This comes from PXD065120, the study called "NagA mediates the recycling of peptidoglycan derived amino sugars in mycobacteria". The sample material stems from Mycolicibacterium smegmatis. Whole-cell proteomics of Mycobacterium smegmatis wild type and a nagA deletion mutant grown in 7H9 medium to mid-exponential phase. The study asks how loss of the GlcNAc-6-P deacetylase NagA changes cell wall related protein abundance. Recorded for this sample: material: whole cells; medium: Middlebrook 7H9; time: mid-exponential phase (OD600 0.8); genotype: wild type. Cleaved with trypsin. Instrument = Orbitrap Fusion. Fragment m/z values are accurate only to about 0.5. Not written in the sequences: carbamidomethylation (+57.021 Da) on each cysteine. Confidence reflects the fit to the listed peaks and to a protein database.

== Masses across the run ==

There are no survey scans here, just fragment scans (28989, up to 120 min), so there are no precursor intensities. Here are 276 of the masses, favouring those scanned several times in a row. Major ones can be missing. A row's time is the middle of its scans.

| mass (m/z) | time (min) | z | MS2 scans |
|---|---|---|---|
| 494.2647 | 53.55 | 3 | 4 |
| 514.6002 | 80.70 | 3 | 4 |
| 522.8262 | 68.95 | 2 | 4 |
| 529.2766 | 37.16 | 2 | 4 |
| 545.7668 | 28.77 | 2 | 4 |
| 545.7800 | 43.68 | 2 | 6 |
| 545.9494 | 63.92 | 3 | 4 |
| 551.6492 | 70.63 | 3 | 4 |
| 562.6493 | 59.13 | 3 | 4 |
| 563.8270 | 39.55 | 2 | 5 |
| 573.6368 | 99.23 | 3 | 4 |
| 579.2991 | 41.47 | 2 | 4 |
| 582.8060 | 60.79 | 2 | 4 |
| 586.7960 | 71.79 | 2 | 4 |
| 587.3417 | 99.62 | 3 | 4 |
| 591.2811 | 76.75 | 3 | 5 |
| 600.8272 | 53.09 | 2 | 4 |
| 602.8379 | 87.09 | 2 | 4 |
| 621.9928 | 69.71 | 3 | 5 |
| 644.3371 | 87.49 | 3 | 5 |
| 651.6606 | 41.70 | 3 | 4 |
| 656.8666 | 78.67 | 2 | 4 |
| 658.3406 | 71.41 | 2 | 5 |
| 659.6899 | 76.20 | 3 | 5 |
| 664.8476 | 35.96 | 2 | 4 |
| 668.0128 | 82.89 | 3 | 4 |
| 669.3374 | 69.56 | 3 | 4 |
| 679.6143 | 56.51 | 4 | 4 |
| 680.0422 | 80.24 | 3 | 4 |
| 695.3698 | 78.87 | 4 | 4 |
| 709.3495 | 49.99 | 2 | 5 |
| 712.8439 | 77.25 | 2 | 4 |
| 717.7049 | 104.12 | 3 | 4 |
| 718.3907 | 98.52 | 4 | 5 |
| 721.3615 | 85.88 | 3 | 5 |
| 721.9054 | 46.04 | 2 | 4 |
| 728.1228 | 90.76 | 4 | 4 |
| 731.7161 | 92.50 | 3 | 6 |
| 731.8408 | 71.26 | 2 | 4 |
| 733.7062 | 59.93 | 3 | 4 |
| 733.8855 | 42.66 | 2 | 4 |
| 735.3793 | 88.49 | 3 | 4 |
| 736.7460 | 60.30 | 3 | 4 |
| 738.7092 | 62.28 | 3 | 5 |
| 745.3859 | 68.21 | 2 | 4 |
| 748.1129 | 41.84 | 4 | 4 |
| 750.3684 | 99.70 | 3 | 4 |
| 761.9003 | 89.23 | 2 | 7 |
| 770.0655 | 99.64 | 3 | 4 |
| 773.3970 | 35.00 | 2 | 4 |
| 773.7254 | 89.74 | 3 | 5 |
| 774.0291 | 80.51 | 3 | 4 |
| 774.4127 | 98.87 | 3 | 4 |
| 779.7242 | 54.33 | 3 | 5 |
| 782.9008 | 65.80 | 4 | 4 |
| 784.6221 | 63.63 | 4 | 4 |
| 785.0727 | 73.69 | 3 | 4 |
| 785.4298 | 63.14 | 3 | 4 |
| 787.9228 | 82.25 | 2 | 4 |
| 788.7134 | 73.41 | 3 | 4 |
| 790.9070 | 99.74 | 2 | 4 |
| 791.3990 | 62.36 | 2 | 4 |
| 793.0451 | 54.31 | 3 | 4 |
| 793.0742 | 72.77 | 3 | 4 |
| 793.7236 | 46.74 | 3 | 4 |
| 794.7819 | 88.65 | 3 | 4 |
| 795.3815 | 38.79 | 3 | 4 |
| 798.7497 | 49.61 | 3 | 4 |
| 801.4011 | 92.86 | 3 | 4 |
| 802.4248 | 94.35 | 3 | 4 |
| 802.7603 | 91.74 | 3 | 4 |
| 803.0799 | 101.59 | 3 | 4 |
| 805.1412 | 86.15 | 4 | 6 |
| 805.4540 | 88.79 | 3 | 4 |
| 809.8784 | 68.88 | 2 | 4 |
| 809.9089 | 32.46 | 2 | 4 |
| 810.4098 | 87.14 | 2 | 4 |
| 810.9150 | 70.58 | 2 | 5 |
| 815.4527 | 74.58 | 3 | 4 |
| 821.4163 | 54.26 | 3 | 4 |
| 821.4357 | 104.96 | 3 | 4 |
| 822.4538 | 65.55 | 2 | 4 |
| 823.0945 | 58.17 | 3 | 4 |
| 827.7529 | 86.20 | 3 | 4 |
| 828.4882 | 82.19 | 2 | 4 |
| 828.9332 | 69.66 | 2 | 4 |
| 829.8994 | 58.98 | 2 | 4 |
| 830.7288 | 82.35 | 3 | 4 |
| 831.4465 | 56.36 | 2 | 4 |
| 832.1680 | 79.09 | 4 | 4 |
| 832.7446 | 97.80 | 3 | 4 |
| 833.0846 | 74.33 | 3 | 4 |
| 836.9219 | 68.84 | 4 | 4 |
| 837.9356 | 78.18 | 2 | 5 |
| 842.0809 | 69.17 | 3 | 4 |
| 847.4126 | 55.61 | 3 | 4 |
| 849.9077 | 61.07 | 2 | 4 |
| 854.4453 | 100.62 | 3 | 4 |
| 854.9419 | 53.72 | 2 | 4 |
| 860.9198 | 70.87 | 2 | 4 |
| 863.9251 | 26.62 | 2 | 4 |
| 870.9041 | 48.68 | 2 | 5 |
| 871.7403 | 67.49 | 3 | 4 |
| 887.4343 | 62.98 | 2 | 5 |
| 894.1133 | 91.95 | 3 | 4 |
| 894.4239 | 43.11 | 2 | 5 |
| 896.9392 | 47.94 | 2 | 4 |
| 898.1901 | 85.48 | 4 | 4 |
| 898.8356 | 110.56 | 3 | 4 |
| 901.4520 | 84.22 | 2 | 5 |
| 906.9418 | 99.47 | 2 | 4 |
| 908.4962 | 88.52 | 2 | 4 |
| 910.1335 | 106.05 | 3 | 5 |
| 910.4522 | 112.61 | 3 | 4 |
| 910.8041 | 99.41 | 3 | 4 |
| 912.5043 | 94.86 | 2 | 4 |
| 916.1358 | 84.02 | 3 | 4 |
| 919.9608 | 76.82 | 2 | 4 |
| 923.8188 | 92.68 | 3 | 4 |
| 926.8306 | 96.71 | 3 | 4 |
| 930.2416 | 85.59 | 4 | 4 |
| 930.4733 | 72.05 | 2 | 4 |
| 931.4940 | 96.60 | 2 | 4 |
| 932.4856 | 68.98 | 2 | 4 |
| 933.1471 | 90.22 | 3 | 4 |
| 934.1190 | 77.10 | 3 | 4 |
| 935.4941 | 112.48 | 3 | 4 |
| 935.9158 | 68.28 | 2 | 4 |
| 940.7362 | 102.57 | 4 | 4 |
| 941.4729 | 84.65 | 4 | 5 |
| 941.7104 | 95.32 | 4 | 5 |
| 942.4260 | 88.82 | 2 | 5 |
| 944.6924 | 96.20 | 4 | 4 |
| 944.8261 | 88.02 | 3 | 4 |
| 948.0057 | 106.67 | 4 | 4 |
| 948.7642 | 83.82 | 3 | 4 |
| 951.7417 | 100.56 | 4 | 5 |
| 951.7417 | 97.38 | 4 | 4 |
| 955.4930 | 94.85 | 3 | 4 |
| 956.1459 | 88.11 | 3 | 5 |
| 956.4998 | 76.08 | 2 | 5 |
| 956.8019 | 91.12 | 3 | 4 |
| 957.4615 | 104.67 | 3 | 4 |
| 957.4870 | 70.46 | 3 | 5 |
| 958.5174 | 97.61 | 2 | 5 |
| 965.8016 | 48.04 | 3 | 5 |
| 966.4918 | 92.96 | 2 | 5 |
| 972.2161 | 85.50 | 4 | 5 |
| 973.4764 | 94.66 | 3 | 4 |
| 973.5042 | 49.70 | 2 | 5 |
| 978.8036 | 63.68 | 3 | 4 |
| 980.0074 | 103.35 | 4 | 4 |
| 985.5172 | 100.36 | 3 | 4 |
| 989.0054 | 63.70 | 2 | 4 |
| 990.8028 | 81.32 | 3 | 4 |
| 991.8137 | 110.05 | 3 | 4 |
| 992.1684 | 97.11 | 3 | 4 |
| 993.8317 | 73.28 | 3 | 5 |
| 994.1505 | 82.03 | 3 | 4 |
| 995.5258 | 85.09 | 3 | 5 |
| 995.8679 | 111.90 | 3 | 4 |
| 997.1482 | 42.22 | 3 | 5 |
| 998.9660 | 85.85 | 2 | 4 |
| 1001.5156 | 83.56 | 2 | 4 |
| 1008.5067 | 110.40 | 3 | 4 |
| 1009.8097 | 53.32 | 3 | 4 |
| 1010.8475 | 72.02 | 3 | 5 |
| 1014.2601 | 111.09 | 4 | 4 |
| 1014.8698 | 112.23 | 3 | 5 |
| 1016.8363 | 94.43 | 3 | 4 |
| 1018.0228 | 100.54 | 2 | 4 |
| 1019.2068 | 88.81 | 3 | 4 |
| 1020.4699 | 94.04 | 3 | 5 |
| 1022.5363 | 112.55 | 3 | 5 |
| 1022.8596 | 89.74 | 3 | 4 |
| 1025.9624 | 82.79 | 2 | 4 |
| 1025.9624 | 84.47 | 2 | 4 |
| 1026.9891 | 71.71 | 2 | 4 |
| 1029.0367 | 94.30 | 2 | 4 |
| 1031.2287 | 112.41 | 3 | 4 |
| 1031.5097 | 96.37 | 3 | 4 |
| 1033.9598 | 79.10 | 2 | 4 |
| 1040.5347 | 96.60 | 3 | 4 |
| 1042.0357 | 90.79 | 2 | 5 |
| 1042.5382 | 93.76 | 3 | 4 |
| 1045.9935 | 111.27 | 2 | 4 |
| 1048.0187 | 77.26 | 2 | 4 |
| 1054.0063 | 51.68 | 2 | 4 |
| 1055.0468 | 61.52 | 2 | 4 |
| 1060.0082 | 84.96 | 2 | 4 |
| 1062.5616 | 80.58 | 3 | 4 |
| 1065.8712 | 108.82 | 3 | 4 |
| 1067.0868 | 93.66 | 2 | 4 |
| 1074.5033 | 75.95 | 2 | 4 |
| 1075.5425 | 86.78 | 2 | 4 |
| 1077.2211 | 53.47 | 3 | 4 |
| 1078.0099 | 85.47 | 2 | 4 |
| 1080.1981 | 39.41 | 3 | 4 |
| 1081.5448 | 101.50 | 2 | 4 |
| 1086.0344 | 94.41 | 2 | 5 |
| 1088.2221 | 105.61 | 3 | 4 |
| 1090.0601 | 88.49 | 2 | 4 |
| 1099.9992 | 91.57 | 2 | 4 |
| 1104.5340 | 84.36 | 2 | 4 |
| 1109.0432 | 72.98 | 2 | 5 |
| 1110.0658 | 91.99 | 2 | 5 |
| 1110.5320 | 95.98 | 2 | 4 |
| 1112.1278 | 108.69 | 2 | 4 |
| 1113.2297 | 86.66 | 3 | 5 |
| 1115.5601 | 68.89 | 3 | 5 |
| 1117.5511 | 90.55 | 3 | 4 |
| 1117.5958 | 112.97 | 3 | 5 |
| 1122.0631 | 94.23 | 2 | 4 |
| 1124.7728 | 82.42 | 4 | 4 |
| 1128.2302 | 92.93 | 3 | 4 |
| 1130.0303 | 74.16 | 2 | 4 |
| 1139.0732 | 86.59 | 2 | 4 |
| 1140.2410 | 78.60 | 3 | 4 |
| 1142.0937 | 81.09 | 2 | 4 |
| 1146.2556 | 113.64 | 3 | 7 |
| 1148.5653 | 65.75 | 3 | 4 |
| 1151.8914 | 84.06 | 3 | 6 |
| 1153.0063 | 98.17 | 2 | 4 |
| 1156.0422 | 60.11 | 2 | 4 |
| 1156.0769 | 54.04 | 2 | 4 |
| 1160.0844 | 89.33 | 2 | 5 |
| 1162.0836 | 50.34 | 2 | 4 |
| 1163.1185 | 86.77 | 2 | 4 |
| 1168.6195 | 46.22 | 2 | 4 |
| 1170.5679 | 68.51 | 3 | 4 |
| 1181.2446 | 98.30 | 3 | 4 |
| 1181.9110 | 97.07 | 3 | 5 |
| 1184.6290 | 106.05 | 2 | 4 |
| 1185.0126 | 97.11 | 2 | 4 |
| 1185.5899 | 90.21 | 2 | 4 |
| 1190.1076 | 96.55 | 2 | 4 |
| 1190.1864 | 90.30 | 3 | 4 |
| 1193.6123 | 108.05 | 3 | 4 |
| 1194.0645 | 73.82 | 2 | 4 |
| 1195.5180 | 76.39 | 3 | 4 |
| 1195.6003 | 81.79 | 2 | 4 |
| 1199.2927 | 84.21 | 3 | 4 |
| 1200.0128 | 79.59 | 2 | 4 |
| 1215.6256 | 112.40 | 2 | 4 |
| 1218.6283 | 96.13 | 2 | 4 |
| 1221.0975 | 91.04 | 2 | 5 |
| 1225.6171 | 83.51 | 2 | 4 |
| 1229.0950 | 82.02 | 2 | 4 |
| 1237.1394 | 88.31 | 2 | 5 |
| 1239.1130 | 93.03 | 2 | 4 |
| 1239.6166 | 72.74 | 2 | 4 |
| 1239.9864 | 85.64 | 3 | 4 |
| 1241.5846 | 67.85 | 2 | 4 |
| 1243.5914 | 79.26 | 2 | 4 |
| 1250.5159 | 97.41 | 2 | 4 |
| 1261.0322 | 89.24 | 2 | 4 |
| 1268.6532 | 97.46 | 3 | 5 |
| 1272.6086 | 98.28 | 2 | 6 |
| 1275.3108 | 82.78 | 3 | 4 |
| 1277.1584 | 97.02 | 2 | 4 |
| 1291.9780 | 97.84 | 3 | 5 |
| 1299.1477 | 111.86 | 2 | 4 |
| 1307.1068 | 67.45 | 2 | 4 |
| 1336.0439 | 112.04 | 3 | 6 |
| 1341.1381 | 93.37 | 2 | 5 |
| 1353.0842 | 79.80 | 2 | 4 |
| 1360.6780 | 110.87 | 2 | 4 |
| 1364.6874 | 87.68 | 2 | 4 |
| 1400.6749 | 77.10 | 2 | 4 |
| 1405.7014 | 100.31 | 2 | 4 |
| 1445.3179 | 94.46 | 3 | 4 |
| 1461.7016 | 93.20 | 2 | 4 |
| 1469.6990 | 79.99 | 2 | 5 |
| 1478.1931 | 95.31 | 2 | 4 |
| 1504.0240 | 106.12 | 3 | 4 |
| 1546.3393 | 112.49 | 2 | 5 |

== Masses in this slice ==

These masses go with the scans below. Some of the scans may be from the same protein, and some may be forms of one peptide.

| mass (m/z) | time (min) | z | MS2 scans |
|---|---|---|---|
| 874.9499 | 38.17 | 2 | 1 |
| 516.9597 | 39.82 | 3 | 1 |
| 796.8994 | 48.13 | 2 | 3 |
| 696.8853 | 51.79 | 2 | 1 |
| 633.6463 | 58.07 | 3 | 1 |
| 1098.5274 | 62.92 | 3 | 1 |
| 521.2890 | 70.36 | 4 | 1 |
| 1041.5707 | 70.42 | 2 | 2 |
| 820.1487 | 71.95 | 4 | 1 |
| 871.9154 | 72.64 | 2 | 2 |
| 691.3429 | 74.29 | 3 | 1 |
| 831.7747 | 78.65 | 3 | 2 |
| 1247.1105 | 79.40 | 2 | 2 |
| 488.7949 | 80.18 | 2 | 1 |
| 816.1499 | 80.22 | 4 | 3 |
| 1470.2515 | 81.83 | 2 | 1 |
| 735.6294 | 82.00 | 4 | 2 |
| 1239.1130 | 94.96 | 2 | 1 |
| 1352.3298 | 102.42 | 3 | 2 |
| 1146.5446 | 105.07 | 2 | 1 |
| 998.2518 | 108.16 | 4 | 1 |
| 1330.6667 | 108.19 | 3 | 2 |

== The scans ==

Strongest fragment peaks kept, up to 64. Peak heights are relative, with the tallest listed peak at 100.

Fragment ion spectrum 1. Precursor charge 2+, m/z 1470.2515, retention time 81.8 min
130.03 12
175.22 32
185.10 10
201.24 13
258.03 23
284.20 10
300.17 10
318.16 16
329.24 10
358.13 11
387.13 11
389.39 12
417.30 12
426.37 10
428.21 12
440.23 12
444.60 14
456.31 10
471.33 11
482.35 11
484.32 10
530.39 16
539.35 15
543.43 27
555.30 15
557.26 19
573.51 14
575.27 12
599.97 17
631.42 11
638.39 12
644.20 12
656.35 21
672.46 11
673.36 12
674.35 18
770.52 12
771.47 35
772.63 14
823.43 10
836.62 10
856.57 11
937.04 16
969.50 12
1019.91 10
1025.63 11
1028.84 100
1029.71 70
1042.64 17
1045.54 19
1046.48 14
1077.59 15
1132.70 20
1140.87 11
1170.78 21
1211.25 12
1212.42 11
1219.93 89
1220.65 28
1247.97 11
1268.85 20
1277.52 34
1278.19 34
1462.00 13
Peak annotations: 175.22 is y1 +R, 543.43 is y5, 672.46 is y6 +E, 771.47 is y7 +V, 1042.64 is y9 +RD, 1028.84 is y19²⁺, 1219.93 is y23²⁺, 1277.52 is y24²⁺ +D, 387.13 is b4, 426.37 is y4-H2O, 1025.63 is y9-NH3, 484.32 is b5-H2O, 856.57 is a9, 969.50 is a10, 772.63 is y7+i
Candidate sequences:
- LTGDDVPADLAALTGKDEDRDVEVVAVR | 90%
From: 2,3,4,5-tetrahydropyridine-2,6-dicarboxylate N-succinyltransferase (dapD, A0R2G5)

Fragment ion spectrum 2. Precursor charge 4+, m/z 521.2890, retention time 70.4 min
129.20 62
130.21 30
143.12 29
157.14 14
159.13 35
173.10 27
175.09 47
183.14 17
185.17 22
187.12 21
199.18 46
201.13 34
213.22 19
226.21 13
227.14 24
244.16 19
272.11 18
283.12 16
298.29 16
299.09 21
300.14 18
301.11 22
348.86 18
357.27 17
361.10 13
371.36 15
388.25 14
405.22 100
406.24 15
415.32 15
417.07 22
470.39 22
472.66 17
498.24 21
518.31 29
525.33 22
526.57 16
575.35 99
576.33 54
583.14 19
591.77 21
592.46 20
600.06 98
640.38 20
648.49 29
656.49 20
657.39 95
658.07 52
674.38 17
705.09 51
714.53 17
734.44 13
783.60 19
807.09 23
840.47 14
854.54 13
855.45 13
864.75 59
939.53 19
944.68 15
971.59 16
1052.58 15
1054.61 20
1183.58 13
Peak annotations: 175.09 is y1 +R, 405.22 is y3 +TE, 518.31 is y4 +L, 575.35 is y5 +G, 674.38 is y6 +V, 971.59 is y9 +PAE, 600.06 is y11²⁺ +AR, 657.39 is y12²⁺ +D, 807.09 is y14²⁺ +WL, 864.75 is y15²⁺ +D, 227.14 is b2 +LL, 640.38 is b11²⁺, 705.09 is b12²⁺ +E, 157.14 is y1-H2O, 648.49 is y12-H2O²⁺, 199.18 is a2, 656.49 is b5 or y6-H2O, 159.13 is imm W, 406.24 is y3+i
Candidate sequences:
- LLKDWLDARPAEVGLTER | 99%
From: CalR9 protein (MSMEI_5112, I7GDS5)

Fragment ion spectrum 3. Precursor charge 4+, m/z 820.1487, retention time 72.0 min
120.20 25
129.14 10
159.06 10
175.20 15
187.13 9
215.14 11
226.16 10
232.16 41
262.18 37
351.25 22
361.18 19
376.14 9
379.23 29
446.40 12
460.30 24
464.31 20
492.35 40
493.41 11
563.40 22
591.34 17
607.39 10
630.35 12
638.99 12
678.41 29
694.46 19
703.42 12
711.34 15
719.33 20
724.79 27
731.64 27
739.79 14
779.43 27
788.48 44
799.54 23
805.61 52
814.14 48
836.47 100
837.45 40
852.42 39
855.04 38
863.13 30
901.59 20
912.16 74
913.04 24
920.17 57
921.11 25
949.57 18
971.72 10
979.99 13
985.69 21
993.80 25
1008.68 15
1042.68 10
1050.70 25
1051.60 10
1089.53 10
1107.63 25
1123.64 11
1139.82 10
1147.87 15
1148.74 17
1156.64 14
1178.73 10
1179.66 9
Peak annotations: 175.20 is y1 +R, 232.16 is y2 +G, 361.18 is y3 +E, 460.30 is y4 +V, 591.34 is y5 +M, 678.41 is y6 +S, 779.43 is y7 +T, 836.47 is y8 +G, 949.57 is y9 +L, 1107.63 is y11 +GT, 1178.73 is y12 +A, 379.23 is b4, 492.35 is b5 +L, 563.40 is b6 +A, 1008.68 is b11, 863.13 is b17²⁺, 920.17 is b18²⁺ +N, 215.14 is y2-NH3, 351.25 is a4, 464.31 is a5, 993.80 is y19²⁺ or b19²⁺, 1050.70 is b20²⁺ or y10, 120.20 is imm F, 493.41 is b5+i, 837.45 is y8+i
Candidate sequences:
- LGAHLASGTTVM[Oxidation]HEGFVNFNAGTLGTSMVEGR | 95%
From: 2,3,4,5-tetrahydropyridine-2,6-dicarboxylate N-succinyltransferase (dapD, A0R2G5)

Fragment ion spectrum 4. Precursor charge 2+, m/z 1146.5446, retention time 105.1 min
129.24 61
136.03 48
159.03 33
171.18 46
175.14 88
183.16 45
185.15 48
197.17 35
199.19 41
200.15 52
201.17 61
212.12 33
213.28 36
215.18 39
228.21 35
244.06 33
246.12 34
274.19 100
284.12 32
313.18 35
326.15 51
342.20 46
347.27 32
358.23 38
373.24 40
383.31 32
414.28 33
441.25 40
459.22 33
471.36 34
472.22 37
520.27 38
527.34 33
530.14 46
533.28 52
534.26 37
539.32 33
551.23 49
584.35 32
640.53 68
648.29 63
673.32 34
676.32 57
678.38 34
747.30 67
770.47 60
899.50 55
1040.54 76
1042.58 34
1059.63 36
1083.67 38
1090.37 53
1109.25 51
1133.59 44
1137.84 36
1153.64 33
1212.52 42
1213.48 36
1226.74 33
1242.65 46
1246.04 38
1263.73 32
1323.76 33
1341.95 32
Peak annotations: 175.14 is y1 +R, 274.19 is y2 +V, 770.47 is y6, 899.50 is y7 +E, 1242.65 is y10 +DEV, 347.27 is b3 +KFA, 533.28 is b5 +GE, 648.29 is b6 +D, 747.30 is b7 +V, 1137.84 is precursor-H2O²⁺, 136.03 is imm Y
Candidate sequences:
- KFAGEDVGFVDEVEAYFDVR | 99%
From: CalR9 protein (MSMEI_5112, I7GDS5)

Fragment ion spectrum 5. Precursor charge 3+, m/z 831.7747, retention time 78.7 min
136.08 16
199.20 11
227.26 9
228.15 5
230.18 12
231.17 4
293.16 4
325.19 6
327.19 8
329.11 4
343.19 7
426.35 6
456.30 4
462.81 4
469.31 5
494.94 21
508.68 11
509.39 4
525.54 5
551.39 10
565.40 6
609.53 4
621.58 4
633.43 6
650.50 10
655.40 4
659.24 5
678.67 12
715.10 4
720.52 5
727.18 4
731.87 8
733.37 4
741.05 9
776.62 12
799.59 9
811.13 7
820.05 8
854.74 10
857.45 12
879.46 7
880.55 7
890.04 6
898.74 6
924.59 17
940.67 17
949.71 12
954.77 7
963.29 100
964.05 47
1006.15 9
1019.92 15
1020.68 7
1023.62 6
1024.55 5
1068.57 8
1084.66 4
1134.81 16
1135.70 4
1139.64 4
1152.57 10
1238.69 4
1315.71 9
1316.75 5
Peak annotations: 678.67 is y12²⁺, 799.59 is y14²⁺ +LE, 963.29 is y17²⁺ +PDD, 1019.92 is y18²⁺ +I, 227.26 is b2 +LL, 456.30 is b4 +TQ, 565.40 is y5-H2O, 551.39 is b5-H2O, 879.46 is b8-NH3, 199.20 is a2, 136.08 is imm Y
Candidate sequences:
- LLTQIPDDLEPDRAAYVASHLR | 60%
From: CalR9 protein (MSMEI_5112, I7GDS5), if the peptide is right

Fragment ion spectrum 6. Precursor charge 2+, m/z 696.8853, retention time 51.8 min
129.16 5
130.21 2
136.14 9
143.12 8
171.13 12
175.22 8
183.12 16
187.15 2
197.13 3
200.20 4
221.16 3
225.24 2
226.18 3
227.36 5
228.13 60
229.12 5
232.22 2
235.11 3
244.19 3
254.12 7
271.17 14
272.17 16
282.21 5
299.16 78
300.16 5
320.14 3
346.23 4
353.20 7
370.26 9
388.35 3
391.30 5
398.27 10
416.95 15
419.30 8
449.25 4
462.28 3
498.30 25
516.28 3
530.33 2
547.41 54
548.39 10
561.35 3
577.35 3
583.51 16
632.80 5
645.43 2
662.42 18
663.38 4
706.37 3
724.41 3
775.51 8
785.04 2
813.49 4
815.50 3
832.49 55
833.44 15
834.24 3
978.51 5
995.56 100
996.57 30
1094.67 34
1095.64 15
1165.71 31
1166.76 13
Peak annotations: 175.22 is y1 +R, 272.17 is y2 +P, 419.30 is y3 +F, 547.41 is y4 +K, 662.42 is y5 +D, 775.51 is y6 +I, 388.35 is y6²⁺, 832.49 is y7 +G, 416.95 is y7²⁺, 995.56 is y8 +Y, 498.30 is y8²⁺, 1094.67 is y9 +V, 1165.71 is y10 +A, 583.51 is y10²⁺, 129.16 is b2 +GA, 228.13 is b3 +V, 299.16 is b4 +A, 398.27 is b5 +V, 561.35 is b6 +Y, 254.12 is y2-H2O, 530.33 is y4-NH3, 645.43 is y5-NH3, 815.50 is y7-NH3, 978.51 is y8-NH3, 282.21 is b4-NH3, 200.20 is a3, 271.17 is a4, 370.26 is a5, 136.14 is imm Y, 548.39 is y4+i, 663.38 is y5+i, 833.44 is y7+i, 996.57 is y8+i, 1095.64 is y9+i, 1166.76 is y10+i
Candidate sequences:
- GAVAVYGIDKFPR | 99%
From: 2,3,4,5-tetrahydropyridine-2,6-dicarboxylate N-succinyltransferase (dapD, A0R2G5)

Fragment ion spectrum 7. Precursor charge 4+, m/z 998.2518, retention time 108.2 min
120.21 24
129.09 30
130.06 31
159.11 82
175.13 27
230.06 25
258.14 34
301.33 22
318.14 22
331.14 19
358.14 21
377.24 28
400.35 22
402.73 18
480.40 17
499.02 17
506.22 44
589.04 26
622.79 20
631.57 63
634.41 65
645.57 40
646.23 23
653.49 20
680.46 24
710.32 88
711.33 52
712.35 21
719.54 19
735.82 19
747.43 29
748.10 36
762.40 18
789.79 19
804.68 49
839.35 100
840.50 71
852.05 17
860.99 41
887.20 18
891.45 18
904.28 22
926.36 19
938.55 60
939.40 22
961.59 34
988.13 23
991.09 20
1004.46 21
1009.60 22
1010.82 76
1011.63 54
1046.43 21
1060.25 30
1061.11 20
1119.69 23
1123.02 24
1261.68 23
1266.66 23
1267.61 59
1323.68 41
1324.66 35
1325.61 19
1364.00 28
Peak annotations: 175.13 is y1 +R, 377.24 is y3 +TT, 506.22 is y4 +E, 710.32 is y6 +GF, 839.35 is y7 +E, 938.55 is y8 +V, 1009.60 is y9 +A, 1266.66 is y11 +PC, 1323.68 is y12 +G, 735.82 is y13²⁺ +F, 891.45 is b8, 1004.46 is b9 +L, 1119.69 is b10 +D, 589.04 is b11²⁺ +G, 645.57 is b12²⁺ +I, 747.43 is b14²⁺ +FG, 904.28 is b17²⁺ +LLS, 1010.82 is b19²⁺ +NV, 1060.25 is b20²⁺ +V, 258.14 is y2-H2O, 1261.68 is a12, 120.21 is imm F, 159.11 is imm W, 711.33 is y6+i, 939.40 is y8+i, 1324.66 is y12+i
Candidate sequences:
- LTKPHEANLDGIFGLLSNVVWTNFGPCAVEGFETTR | 99%
From: 2,3,4,5-tetrahydropyridine-2,6-dicarboxylate N-succinyltransferase (dapD, A0R2G5)

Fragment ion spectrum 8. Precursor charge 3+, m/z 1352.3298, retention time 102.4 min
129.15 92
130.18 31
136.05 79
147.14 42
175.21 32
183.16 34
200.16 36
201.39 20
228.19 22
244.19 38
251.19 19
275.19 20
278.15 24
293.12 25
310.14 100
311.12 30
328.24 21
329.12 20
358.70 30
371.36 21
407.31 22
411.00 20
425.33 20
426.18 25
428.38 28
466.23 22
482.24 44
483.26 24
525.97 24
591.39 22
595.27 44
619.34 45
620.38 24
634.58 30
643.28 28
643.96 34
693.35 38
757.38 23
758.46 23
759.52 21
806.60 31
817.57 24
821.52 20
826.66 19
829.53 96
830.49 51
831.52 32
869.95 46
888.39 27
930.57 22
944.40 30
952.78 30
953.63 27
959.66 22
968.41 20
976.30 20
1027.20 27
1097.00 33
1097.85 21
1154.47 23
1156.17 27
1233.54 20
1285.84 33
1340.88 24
Peak annotations: 147.14 is y1 +K, 310.14 is y2 +Y, 425.33 is y3 +D, 482.24 is y4 +G, 595.27 is y5 +L, 758.46 is y6 +Y, 1027.20 is y17²⁺, 619.34 is b5, 358.70 is b6²⁺ +P, 829.53 is b7 +L, 1285.84 is b11, 643.28 is b11²⁺, 693.35 is b12²⁺ +V, 806.60 is b14²⁺ +IN, 1154.47 is b29³⁺, 293.12 is y2-NH3, 407.31 is y3-H2O, 228.19 is a2, 591.39 is a5, 952.78 is b16²⁺ or b25-H2O³⁺, 136.05 is imm Y, 620.38 is b5+i, 830.49 is b7+i
Candidate sequences:
- VRAEYPLPETEVINYEVVTDKPWSGFNYYLGDYK | 99%
From: CalR9 protein (MSMEI_5112, I7GDS5)

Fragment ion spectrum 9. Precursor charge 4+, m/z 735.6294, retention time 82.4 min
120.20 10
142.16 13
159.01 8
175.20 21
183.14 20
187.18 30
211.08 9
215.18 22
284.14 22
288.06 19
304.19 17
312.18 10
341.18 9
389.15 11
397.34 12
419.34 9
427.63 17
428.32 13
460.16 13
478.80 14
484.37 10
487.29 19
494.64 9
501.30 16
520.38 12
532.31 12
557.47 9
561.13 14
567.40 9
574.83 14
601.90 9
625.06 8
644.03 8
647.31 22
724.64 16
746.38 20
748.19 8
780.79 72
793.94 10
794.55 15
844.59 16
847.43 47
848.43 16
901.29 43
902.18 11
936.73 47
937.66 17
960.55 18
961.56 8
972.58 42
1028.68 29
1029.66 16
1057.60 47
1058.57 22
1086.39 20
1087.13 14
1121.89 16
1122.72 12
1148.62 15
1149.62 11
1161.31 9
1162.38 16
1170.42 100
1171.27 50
Peak annotations: 175.20 is y1 +R, 644.03 is y11²⁺, 793.94 is y14²⁺ +GKD, 844.59 is y15²⁺ +T, 901.29 is y16²⁺ +L, 936.73 is y17²⁺ +A, 625.06 is y17³⁺, 1028.68 is y19²⁺ +LA, 1086.39 is y20²⁺ +D, 724.64 is y20³⁺, 1121.89 is y21²⁺ +A, 1170.42 is y22²⁺ +P, 780.79 is y22³⁺, 215.18 is b2 +LT, 187.18 is a2
Candidate sequences:
- LTGDDVPADLAALTGKDEDRDVEVVAVR | 90%
From: 2,3,4,5-tetrahydropyridine-2,6-dicarboxylate N-succinyltransferase (dapD, A0R2G5)

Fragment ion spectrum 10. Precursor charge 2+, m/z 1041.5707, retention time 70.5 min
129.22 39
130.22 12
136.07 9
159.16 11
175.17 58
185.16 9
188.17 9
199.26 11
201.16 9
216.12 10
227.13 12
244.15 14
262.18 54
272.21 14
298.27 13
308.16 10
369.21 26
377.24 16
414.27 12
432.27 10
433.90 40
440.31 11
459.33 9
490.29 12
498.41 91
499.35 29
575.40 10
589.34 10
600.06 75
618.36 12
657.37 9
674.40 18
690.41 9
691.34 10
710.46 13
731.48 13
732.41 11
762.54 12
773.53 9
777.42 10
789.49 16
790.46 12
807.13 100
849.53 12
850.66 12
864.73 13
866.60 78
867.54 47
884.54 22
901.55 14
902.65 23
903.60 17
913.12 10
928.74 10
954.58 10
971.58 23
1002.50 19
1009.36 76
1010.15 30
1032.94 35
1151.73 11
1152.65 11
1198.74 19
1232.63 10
Same neutral mass as scan 2, at another charge and at about the same time. The peaks in common include scan 2's b2, y1, y5, y6, y9, y11²⁺, y14²⁺ and y15²⁺.
Peak annotations: 175.17 is y1 +R, 575.40 is y5, 674.40 is y6 +V, 971.58 is y9 +PAE, 1198.74 is y11 +AR, 600.06 is y11²⁺, 807.13 is y14²⁺ +WLD, 864.73 is y15²⁺ +D, 928.74 is y16²⁺ +K, 227.13 is b2 +LL, 884.54 is b7, 866.60 is b7-H2O, 199.26 is a2, 657.37 is y6-NH3 or y12²⁺, 954.58 is y9-NH3 or b17²⁺, 1032.94 is precursor-H2O²⁺, 159.16 is imm W, 867.54 is b7-H2O+i
Candidate sequences:
- LLKDWLDARPAEVGLTER | 99%
From: CalR9 protein (MSMEI_5112, I7GDS5)

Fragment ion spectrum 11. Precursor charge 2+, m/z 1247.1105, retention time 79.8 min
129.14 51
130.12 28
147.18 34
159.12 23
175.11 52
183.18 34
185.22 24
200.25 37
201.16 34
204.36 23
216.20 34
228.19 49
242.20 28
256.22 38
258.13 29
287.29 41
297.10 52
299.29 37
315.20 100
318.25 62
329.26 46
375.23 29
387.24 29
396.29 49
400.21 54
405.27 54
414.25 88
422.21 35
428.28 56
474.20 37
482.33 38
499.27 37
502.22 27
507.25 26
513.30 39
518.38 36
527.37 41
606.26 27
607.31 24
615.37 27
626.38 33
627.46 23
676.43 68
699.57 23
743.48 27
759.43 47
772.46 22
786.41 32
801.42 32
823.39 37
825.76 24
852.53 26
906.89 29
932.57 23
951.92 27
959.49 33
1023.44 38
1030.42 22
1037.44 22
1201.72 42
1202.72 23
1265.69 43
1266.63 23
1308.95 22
Peak annotations: 147.18 is y1 +K, 204.36 is y2 +G, 318.25 is y4 +GG, 405.27 is y5 +S, 518.38 is y6 +L, 676.43 is y8 +GT, 823.39 is y9 +M[Oxidation], 1023.44 is y11 +SI, 1265.69 is y15, 329.26 is b4, 428.28 is b5 +V, 527.37 is b6 +V, 626.38 is b7 +V, 129.14 is y1-H2O, 387.24 is y5-H2O, 183.18 is b2-H2O, 1266.63 is y15+i
Candidate sequences:
- ISAGVVVDDGSDIGGGASIM[Oxidation]GTLSGGGK | 99%
From: 2,3,4,5-tetrahydropyridine-2,6-dicarboxylate N-succinyltransferase (dapD, A0R2G5)

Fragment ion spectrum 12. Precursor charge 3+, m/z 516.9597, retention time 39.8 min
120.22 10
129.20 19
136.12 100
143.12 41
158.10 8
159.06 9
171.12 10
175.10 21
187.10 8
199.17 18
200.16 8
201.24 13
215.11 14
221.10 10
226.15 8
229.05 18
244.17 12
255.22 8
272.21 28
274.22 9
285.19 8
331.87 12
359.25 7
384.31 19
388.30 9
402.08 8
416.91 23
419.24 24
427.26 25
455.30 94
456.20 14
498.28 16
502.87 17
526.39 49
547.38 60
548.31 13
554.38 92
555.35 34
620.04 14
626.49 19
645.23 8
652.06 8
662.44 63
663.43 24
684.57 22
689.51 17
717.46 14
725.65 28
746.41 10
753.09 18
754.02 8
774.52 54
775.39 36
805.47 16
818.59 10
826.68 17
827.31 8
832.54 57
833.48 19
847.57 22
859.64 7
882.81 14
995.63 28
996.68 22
Compared with scan 6, this peptide measures about 156.10 Da heavier. The peaks in common include that scan's y2, y3, y4, y5, y7, y7²⁺, y8 and y8²⁺. Moved by the same mass: that scan's b2 to 285.19 (b3 here), b3 to 384.31 (b4 here), b4 to 455.30 (b5 here), b5 to 554.38 (b6 here), b6 to 717.46 (b7 here).
Peak annotations: 175.10 is y1 +R, 272.21 is y2 +P, 419.24 is y3 +F, 547.38 is y4 +K, 274.22 is y4²⁺, 662.44 is y5 +D, 331.87 is y5²⁺, 832.54 is y7 +GI, 416.91 is y7²⁺, 995.63 is y8 +Y, 498.28 is y8²⁺, 285.19 is b3 +RGA, 143.12 is b3²⁺, 384.31 is b4 +V, 455.30 is b5 +A, 554.38 is b6 +V, 717.46 is b7 +Y, 359.25 is b7²⁺, 774.52 is b8 +G, 158.10 is y1-NH3, 255.22 is y2-NH3, 645.23 is y5-NH3, 129.20 is a1, 526.39 is a6, 859.64 is a9, 120.22 is imm F, 136.12 is imm Y, 456.20 is b5+i, 548.31 is y4+i, 555.35 is b6+i, 663.43 is y5+i, 833.48 is y7+i, 996.68 is y8+i
Candidate sequences:
- RGAVAVYGIDKFPR | 99%
From: 2,3,4,5-tetrahydropyridine-2,6-dicarboxylate N-succinyltransferase (dapD, A0R2G5)

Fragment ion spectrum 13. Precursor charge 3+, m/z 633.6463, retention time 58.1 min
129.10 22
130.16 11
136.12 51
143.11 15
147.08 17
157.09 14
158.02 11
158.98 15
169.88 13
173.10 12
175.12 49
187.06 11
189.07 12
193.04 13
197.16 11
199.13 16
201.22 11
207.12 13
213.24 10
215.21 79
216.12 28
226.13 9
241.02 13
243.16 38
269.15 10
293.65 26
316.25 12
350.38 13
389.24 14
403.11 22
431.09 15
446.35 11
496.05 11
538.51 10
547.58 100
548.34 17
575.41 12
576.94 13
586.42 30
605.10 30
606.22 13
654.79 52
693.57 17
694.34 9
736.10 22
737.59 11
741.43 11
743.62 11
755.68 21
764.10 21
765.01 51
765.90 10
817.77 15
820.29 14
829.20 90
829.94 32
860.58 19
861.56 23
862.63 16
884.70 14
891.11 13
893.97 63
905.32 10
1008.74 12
Peak annotations: 175.12 is y1 +R, 586.42 is y5, 547.58 is y10²⁺, 605.10 is y11²⁺ +D, 654.79 is y12²⁺ +V, 736.10 is y13²⁺ +Y, 829.20 is y15²⁺ +EG, 243.16 is b2 +IE, 741.43 is y7-NH3, 215.21 is a2, 136.12 is imm Y
Candidate sequences:
- IEEGYVDSFTGDAALRR | 99%
From: CalR9 protein (MSMEI_5112, I7GDS5)

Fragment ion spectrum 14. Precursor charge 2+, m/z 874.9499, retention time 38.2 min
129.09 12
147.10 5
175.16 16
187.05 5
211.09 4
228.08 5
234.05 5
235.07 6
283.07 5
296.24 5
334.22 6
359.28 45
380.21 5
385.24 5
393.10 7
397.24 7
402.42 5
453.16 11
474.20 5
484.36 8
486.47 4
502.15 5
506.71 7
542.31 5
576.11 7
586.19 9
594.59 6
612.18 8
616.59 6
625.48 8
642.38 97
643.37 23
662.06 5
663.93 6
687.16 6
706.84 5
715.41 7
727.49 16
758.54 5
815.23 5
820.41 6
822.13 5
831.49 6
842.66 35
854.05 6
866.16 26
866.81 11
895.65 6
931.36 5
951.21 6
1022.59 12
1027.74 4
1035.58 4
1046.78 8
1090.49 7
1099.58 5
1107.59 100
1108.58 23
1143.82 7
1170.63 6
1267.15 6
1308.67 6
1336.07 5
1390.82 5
Peak annotations: 175.16 is y1 +R, 359.28 is y3 +LA, 474.20 is y4 +D, 642.38 is y6 +PA, 1022.59 is y10, 484.36 is b4, 727.49 is b6 +NE, 895.65 is b8 +PA, 1107.59 is b10 +PD, 1390.82 is b13 +PAD, 1090.49 is b10-NH3, 129.09 is a1, 866.16 is precursor-H2O²⁺, 866.81 is precursor-NH3²⁺, 643.37 is y6+i, 1108.58 is b10+i
Candidate sequences:
- RVVENEPAPDPADLAR | 99%
From: CalR9 protein (MSMEI_5112, I7GDS5)

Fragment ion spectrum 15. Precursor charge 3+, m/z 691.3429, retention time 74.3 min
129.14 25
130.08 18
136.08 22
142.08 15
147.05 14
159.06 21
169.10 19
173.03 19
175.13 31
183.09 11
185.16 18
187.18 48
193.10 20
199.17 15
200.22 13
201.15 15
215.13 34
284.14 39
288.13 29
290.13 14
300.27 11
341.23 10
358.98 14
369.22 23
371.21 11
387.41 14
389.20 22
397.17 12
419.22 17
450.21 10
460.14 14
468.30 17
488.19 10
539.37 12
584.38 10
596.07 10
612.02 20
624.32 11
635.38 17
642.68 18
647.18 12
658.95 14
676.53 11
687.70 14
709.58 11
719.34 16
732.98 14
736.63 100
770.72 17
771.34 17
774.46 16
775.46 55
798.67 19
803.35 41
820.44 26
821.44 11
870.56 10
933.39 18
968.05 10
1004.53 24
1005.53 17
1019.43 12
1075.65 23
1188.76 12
Relative to scan 9, this peptide measures about 867.48 Da lighter. Recurring here: scan 9's b2 and y1. Moved by the same mass, divided by the ion's charge: that scan's y22²⁺ to 736.63 (y14²⁺ here).
Peak annotations: 175.13 is y1 +R, 290.13 is y2 +D, 419.22 is y3 +E, 719.34 is y6 +GKD, 820.44 is y7 +T, 933.39 is y8 +L, 1004.53 is y9 +A, 1075.65 is y10 +A, 1188.76 is y11 +L, 397.17 is y11³⁺, 736.63 is y14²⁺ +PAD, 215.13 is b2 +LT, 803.35 is y7-NH3, 369.22 is b4-H2O, 187.18 is a2, 821.44 is y7+i, 1005.53 is y9+i
Candidate sequences:
- LTGDDVPADLAALTGKDEDR | 99%
From: 2,3,4,5-tetrahydropyridine-2,6-dicarboxylate N-succinyltransferase (dapD, A0R2G5)

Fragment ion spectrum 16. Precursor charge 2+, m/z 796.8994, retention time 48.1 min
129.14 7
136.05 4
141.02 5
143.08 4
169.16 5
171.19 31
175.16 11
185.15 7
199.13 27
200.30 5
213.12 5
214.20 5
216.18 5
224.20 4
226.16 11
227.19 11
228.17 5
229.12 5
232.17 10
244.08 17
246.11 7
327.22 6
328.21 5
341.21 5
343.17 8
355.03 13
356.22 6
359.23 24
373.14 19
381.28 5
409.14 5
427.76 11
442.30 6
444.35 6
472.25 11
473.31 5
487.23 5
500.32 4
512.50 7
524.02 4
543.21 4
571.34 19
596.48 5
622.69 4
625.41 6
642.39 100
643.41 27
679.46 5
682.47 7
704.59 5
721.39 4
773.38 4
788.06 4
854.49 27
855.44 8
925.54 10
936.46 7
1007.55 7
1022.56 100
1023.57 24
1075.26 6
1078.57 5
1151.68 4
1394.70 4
Against scan 14, this peptide measures about 156.10 Da lighter. Shared peaks include that scan's y1, y3, y6 and y10. Moved by the same mass: scan 14's b4 to 328.21 (b3 here), b6 to 571.34 (b5 here).
Peak annotations: 175.16 is y1 +R, 246.11 is y2 +A, 359.23 is y3 +L, 642.39 is y6 +PAD, 854.49 is y8 +PD, 427.76 is y8²⁺, 925.54 is y9 +A, 1022.56 is y10 +P, 1151.68 is y11 +E, 1394.70 is y13 +EN, 199.13 is b2 +VV, 328.21 is b3 +E, 442.30 is b4 +N, 571.34 is b5 +E, 341.21 is y3-H2O, 625.41 is y6-NH3, 721.39 is b7-H2O, 171.19 is a2, 543.21 is a5, 788.06 is precursor-H2O²⁺, 643.41 is y6+i, 855.44 is y8+i, 1023.57 is y10+i
Candidate sequences:
- VVENEPAPDPADLAR | 99%
From: CalR9 protein (MSMEI_5112, I7GDS5)

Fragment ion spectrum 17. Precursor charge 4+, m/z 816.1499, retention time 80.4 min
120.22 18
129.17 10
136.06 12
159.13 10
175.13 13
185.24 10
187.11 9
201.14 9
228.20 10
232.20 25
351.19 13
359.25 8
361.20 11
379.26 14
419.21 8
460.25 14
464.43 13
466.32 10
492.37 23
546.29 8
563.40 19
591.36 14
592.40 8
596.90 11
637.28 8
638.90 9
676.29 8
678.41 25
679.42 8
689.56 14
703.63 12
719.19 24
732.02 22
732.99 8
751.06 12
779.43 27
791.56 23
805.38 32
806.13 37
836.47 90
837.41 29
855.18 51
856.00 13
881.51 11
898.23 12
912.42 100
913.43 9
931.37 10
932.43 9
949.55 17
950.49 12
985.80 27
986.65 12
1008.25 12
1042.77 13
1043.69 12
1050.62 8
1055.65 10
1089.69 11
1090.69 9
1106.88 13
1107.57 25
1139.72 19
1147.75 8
Against scan 3, the neutral mass is about 16.00 Da lighter. Shared peaks include scan 3's y3, y4, y5, y6, y7, y8, y9 and y11. Moved by the same mass, divided by the ion's charge: that scan's b17²⁺ to 855.18, b18²⁺ to 912.42.
Peak annotations: 175.13 is y1 +R, 232.20 is y2 +G, 361.20 is y3 +E, 460.25 is y4 +V, 591.36 is y5 +M, 678.41 is y6 +S, 779.43 is y7 +T, 836.47 is y8 +G, 949.55 is y9 +L, 1050.62 is y10 +T, 1107.57 is y11 +G, 379.26 is b4, 492.37 is b5 +L, 563.40 is b6 +A, 1139.72 is b12, 638.90 is b13²⁺ +H, 703.63 is b14²⁺ +E, 732.02 is b15²⁺ +G, 805.38 is b16²⁺ +F, 855.18 is b17²⁺ +V, 912.42 is b18²⁺ +N, 985.80 is b19²⁺ +F, 1042.77 is b20²⁺ +N, 1106.88 is b22²⁺ +AG, 881.51 is a10, 120.22 is imm F, 837.41 is y8+i, 950.49 is y9+i
Candidate sequences:
- LGAHLASGTTVMHEGFVNFNAGTLGTSMVEGR | 99%
From: 2,3,4,5-tetrahydropyridine-2,6-dicarboxylate N-succinyltransferase (dapD, A0R2G5)

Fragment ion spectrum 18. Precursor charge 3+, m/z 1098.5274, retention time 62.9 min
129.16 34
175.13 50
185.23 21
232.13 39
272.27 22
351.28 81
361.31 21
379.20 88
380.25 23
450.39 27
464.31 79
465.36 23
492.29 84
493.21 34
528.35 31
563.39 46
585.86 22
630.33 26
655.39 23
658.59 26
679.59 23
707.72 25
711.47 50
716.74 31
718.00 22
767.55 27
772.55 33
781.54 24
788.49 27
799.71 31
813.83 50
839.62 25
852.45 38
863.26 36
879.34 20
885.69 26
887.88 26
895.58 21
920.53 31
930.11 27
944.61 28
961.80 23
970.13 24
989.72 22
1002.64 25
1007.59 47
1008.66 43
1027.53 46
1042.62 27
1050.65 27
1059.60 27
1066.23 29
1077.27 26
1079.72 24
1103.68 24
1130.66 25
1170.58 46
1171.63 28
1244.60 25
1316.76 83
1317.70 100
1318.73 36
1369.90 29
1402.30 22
Relative to scan 3, the neutral mass is about 15.99 Da heavier. Recurring here: that scan's b4, b5, b6, y1 and y2. Shifted by that mass: that scan's y8 to 852.45.
Peak annotations: 175.13 is y1 +R, 232.13 is y2 +G, 852.45 is y8, 379.20 is b4, 492.29 is b5 +L, 563.39 is b6 +A, 711.47 is b14²⁺, 813.83 is b16²⁺ +GF, 1050.65 is b20²⁺, 1077.27 is b21-H2O²⁺, 464.31 is a5, 361.31 is y3 or b4-H2O, 863.26 is b17²⁺ or y24³⁺, 380.25 is b4+i, 493.21 is b5+i
Candidate sequences:
- LGAHLASGTTVM[Oxidation]HEGFVNFNAGTLGTSM[Oxidation]VEGR | 90%
From: 2,3,4,5-tetrahydropyridine-2,6-dicarboxylate N-succinyltransferase (dapD, A0R2G5)

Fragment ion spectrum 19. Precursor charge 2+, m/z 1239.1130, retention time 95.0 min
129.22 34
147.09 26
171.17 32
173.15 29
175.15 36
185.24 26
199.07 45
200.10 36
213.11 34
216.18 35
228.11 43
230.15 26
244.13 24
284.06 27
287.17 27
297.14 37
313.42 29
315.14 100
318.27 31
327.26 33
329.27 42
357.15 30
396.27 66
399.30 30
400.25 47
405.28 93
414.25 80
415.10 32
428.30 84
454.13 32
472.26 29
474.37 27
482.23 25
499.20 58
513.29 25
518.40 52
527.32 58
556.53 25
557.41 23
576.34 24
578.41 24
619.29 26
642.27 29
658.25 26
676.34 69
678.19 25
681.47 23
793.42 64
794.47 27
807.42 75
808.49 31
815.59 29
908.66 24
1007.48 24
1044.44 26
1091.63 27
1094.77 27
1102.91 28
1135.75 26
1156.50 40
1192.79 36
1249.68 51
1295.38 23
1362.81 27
Compared with scan 11, the neutral mass is about 15.99 Da lighter. Recurring here: scan 11's b4, b5, b6, y1, y4, y5, y6 and y8. Shifted by that mass: scan 11's y9 to 807.42, y11 to 1007.48, y15 to 1249.68.
Peak annotations: 147.09 is y1 +K, 318.27 is y4 +GGG, 405.28 is y5 +S, 518.40 is y6 +L, 619.29 is y7 +T, 676.34 is y8 +G, 807.42 is y9 +M, 1007.48 is y11 +SI, 1135.75 is y13 +GA, 1192.79 is y14 +G, 1249.68 is y15 +G, 1362.81 is y16 +I, 329.27 is b4, 428.30 is b5 +V, 527.32 is b6 +V, 129.22 is y1-H2O, 1094.77 is y25-H2O²⁺, 173.15 is a2, 244.13 is a3 or y3-NH3, 808.49 is y9+i
Candidate sequences:
- ISAGVVVDDGSDIGGGASIMGTLSGGGK | 99%
From: 2,3,4,5-tetrahydropyridine-2,6-dicarboxylate N-succinyltransferase (dapD, A0R2G5)

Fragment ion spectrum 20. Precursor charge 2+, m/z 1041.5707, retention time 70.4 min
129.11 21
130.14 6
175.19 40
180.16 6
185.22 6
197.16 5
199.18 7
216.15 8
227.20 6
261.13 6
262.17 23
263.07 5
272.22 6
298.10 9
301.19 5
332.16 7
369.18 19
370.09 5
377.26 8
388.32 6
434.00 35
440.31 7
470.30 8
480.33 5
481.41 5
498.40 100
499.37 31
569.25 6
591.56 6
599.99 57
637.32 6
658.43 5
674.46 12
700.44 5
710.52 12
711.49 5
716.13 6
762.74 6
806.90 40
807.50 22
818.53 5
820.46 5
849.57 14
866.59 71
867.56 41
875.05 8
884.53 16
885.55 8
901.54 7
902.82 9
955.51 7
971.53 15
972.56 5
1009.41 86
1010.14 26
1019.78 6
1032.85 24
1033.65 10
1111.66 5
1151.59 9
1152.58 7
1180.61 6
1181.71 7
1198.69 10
The same precursor as scan 10 and at about the same time. Shared peaks include scan 10's b2, b7, y1, y6, y9, y11, y11²⁺ and y14²⁺.
Peak annotations: 175.19 is y1 +R, 674.46 is y6, 971.53 is y9 +PAE, 1198.69 is y11 +AR, 599.99 is y11²⁺, 806.90 is y14²⁺ +WLD, 227.20 is b2 +LL, 470.30 is b4 +KD, 884.53 is b7 +WLD, 955.51 is b8 +A, 1111.66 is b9 +R, 1181.71 is y11-NH3, 866.59 is b7-H2O, 199.18 is a2, 1032.85 is precursor-H2O²⁺, 867.56 is b7-H2O+i, 885.55 is b7+i, 972.56 is y9+i
Candidate sequences:
- LLKDWLDARPAEVGLTER | 90%
From: CalR9 protein (MSMEI_5112, I7GDS5)

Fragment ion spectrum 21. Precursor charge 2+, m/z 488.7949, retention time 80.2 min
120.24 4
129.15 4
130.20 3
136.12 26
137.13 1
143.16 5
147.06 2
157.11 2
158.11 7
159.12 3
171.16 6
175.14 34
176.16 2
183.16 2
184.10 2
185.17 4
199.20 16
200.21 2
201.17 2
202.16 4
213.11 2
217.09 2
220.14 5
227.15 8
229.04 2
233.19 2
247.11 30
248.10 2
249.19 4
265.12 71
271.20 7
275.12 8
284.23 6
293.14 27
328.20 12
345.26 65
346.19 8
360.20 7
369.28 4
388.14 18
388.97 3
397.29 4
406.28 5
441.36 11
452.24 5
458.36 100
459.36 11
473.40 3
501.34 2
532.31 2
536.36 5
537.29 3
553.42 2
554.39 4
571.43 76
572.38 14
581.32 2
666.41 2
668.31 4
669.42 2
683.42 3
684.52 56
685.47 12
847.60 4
Peak annotations: 175.14 is y1 +R, 345.26 is y3 +GL, 458.36 is y4 +L, 571.43 is y5 +L, 684.52 is y6 +L, 847.60 is y7 +Y, 293.14 is b2 +EY, 406.28 is b3 +L, 157.11 is y1-H2O, 158.11 is y1-NH3, 271.20 is y2-NH3, 328.20 is y3-NH3, 441.36 is y4-NH3, 554.39 is y5-NH3, 275.12 is b2-H2O, 388.14 is b3-H2O, 501.34 is b4-H2O, 265.12 is a2, 136.12 is imm Y, 388.97 is b3-H2O+i, 459.36 is y4+i, 572.38 is y5+i, 685.47 is y6+i
Candidate sequences:
- EYLLLGLR | 99%
From: CalR9 protein (MSMEI_5112, I7GDS5)

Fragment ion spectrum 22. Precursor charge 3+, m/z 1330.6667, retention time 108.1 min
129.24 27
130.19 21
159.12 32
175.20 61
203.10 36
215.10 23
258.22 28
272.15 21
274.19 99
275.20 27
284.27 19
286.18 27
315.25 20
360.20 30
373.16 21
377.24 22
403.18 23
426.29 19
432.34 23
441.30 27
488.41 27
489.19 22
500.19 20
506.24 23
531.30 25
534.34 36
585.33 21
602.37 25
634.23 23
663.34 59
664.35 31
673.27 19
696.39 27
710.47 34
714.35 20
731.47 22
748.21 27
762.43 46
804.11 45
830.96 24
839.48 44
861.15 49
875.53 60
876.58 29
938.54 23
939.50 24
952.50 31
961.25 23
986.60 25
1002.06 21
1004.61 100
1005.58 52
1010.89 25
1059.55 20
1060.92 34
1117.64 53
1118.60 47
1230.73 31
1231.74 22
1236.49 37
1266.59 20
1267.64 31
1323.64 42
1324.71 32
The same neutral mass as scan 7, at another charge and at about the same time. Recurring here: scan 7's y1, y3, y4, y6, y7, y8, y11 and y12.
Peak annotations: 175.20 is y1 +R, 377.24 is y3 +TT, 506.24 is y4 +E, 710.47 is y6 +GF, 839.48 is y7 +E, 938.54 is y8 +V, 585.33 is y10²⁺ +CA, 1266.59 is y11 +P, 1323.64 is y12 +G, 215.10 is b2 +LT, 1004.61 is b9, 804.11 is b15²⁺, 961.25 is b18²⁺ +LSN, 1010.89 is b19²⁺ +V, 258.22 is y2-H2O, 360.20 is y3-NH3, 488.41 is y4-H2O, 986.60 is b9-H2O, 315.25 is a3, 159.12 is imm W, 1005.58 is b9+i, 1324.71 is y12+i
Candidate sequences:
- LTKPHEANLDGIFGLLSNVVWTNFGPCAVEGFETTR | 90%
From: 2,3,4,5-tetrahydropyridine-2,6-dicarboxylate N-succinyltransferase (dapD, A0R2G5)

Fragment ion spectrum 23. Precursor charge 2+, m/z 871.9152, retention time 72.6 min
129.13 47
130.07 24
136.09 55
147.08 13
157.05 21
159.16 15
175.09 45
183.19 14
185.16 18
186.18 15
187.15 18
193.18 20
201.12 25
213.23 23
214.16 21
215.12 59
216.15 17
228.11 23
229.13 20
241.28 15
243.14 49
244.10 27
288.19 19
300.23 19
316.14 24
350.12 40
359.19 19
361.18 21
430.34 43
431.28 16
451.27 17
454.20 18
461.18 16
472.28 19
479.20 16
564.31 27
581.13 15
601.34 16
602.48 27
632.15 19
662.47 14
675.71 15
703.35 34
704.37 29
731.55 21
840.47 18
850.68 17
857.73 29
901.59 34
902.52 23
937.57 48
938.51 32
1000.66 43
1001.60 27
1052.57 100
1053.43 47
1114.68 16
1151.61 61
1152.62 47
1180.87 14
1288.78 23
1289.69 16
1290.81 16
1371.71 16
Relative to scan 13, the neutral mass is about 156.10 Da lighter. The peaks in common include scan 13's b2 and y1. Shifted by that mass: scan 13's y5 to 430.34 (y4 here).
Peak annotations: 175.09 is y1 +R, 288.19 is y2 +L, 359.19 is y3 +A, 430.34 is y4 +A, 602.48 is y6 +GD, 703.35 is y7 +T, 937.57 is y9 +SF, 1052.57 is y10 +D, 1151.61 is y11 +V, 1371.71 is y13 +GY, 243.14 is b2 +IE, 157.05 is y1-H2O, 215.12 is a2, 564.31 is a5, 136.09 is imm Y, 431.28 is y4+i, 938.51 is y9+i, 1053.43 is y10+i, 1152.62 is y11+i
Candidate sequences:
- IEEGYVDSFTGDAALR | 99%
From: CalR9 protein (MSMEI_5112, I7GDS5)

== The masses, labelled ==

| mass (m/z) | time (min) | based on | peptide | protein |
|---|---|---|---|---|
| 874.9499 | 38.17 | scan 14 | RVVENEPAPDPADLAR | CalR9 protein (I7GDS5) |
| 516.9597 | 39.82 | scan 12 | RGAVAVYGIDKFPR | dapD |
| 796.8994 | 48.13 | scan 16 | VVENEPAPDPADLAR | CalR9 protein (I7GDS5) |
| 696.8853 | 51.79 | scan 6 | GAVAVYGIDKFPR | dapD |
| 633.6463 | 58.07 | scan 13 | IEEGYVDSFTGDAALRR | CalR9 protein (I7GDS5) |
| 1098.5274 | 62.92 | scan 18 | LGAHLASGTTVM[Oxidation]HEGFVNFNAGTLGTSM[Oxidation]VEGR | dapD |
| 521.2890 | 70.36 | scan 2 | LLKDWLDARPAEVGLTER | CalR9 protein (I7GDS5) |
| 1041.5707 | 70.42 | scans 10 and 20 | LLKDWLDARPAEVGLTER | CalR9 protein (I7GDS5) |
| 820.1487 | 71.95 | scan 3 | LGAHLASGTTVM[Oxidation]HEGFVNFNAGTLGTSMVEGR | dapD |
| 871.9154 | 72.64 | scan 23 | IEEGYVDSFTGDAALR | CalR9 protein (I7GDS5) |
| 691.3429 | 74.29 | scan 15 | LTGDDVPADLAALTGKDEDR | dapD |
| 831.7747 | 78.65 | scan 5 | LLTQIPDDLEPDRAAYVASHLR (uncertain) | CalR9 protein (I7GDS5), if the peptide is right |
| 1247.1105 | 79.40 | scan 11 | ISAGVVVDDGSDIGGGASIM[Oxidation]GTLSGGGK | dapD |
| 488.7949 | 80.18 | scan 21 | EYLLLGLR | CalR9 protein (I7GDS5) |
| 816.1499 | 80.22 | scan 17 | LGAHLASGTTVMHEGFVNFNAGTLGTSMVEGR | dapD |
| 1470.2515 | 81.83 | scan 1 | LTGDDVPADLAALTGKDEDRDVEVVAVR | dapD |
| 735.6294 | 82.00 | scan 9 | LTGDDVPADLAALTGKDEDRDVEVVAVR | dapD |
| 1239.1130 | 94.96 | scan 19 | ISAGVVVDDGSDIGGGASIMGTLSGGGK | dapD |
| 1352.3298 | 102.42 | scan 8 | VRAEYPLPETEVINYEVVTDKPWSGFNYYLGDYK | CalR9 protein (I7GDS5) |
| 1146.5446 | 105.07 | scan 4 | KFAGEDVGFVDEVEAYFDVR | CalR9 protein (I7GDS5) |
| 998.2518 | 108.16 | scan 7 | LTKPHEANLDGIFGLLSNVVWTNFGPCAVEGFETTR | dapD |
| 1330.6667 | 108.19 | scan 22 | LTKPHEANLDGIFGLLSNVVWTNFGPCAVEGFETTR | dapD |

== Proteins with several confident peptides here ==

- Scans 1, 3, 6, 7, 9, 11, 12, 15, 17, 18, 19 and 22: 7 peptides of 2,3,4,5-tetrahydropyridine-2,6-dicarboxylate N-succinyltransferase (dapD, A0R2G5). These scans cover residues 39-66, 93-128, 134-147 and 167-226 of its 314 residues.
- Scans 2, 4, 8, 10, 13, 14, 16, 20, 21 and 23: 8 peptides of CalR9 protein (MSMEI_5112, I7GDS5). These scans cover residues 100-107, 111-142, 176-195, 254-287 and 455-472 of its 496 residues. Scan 5 may belong here too.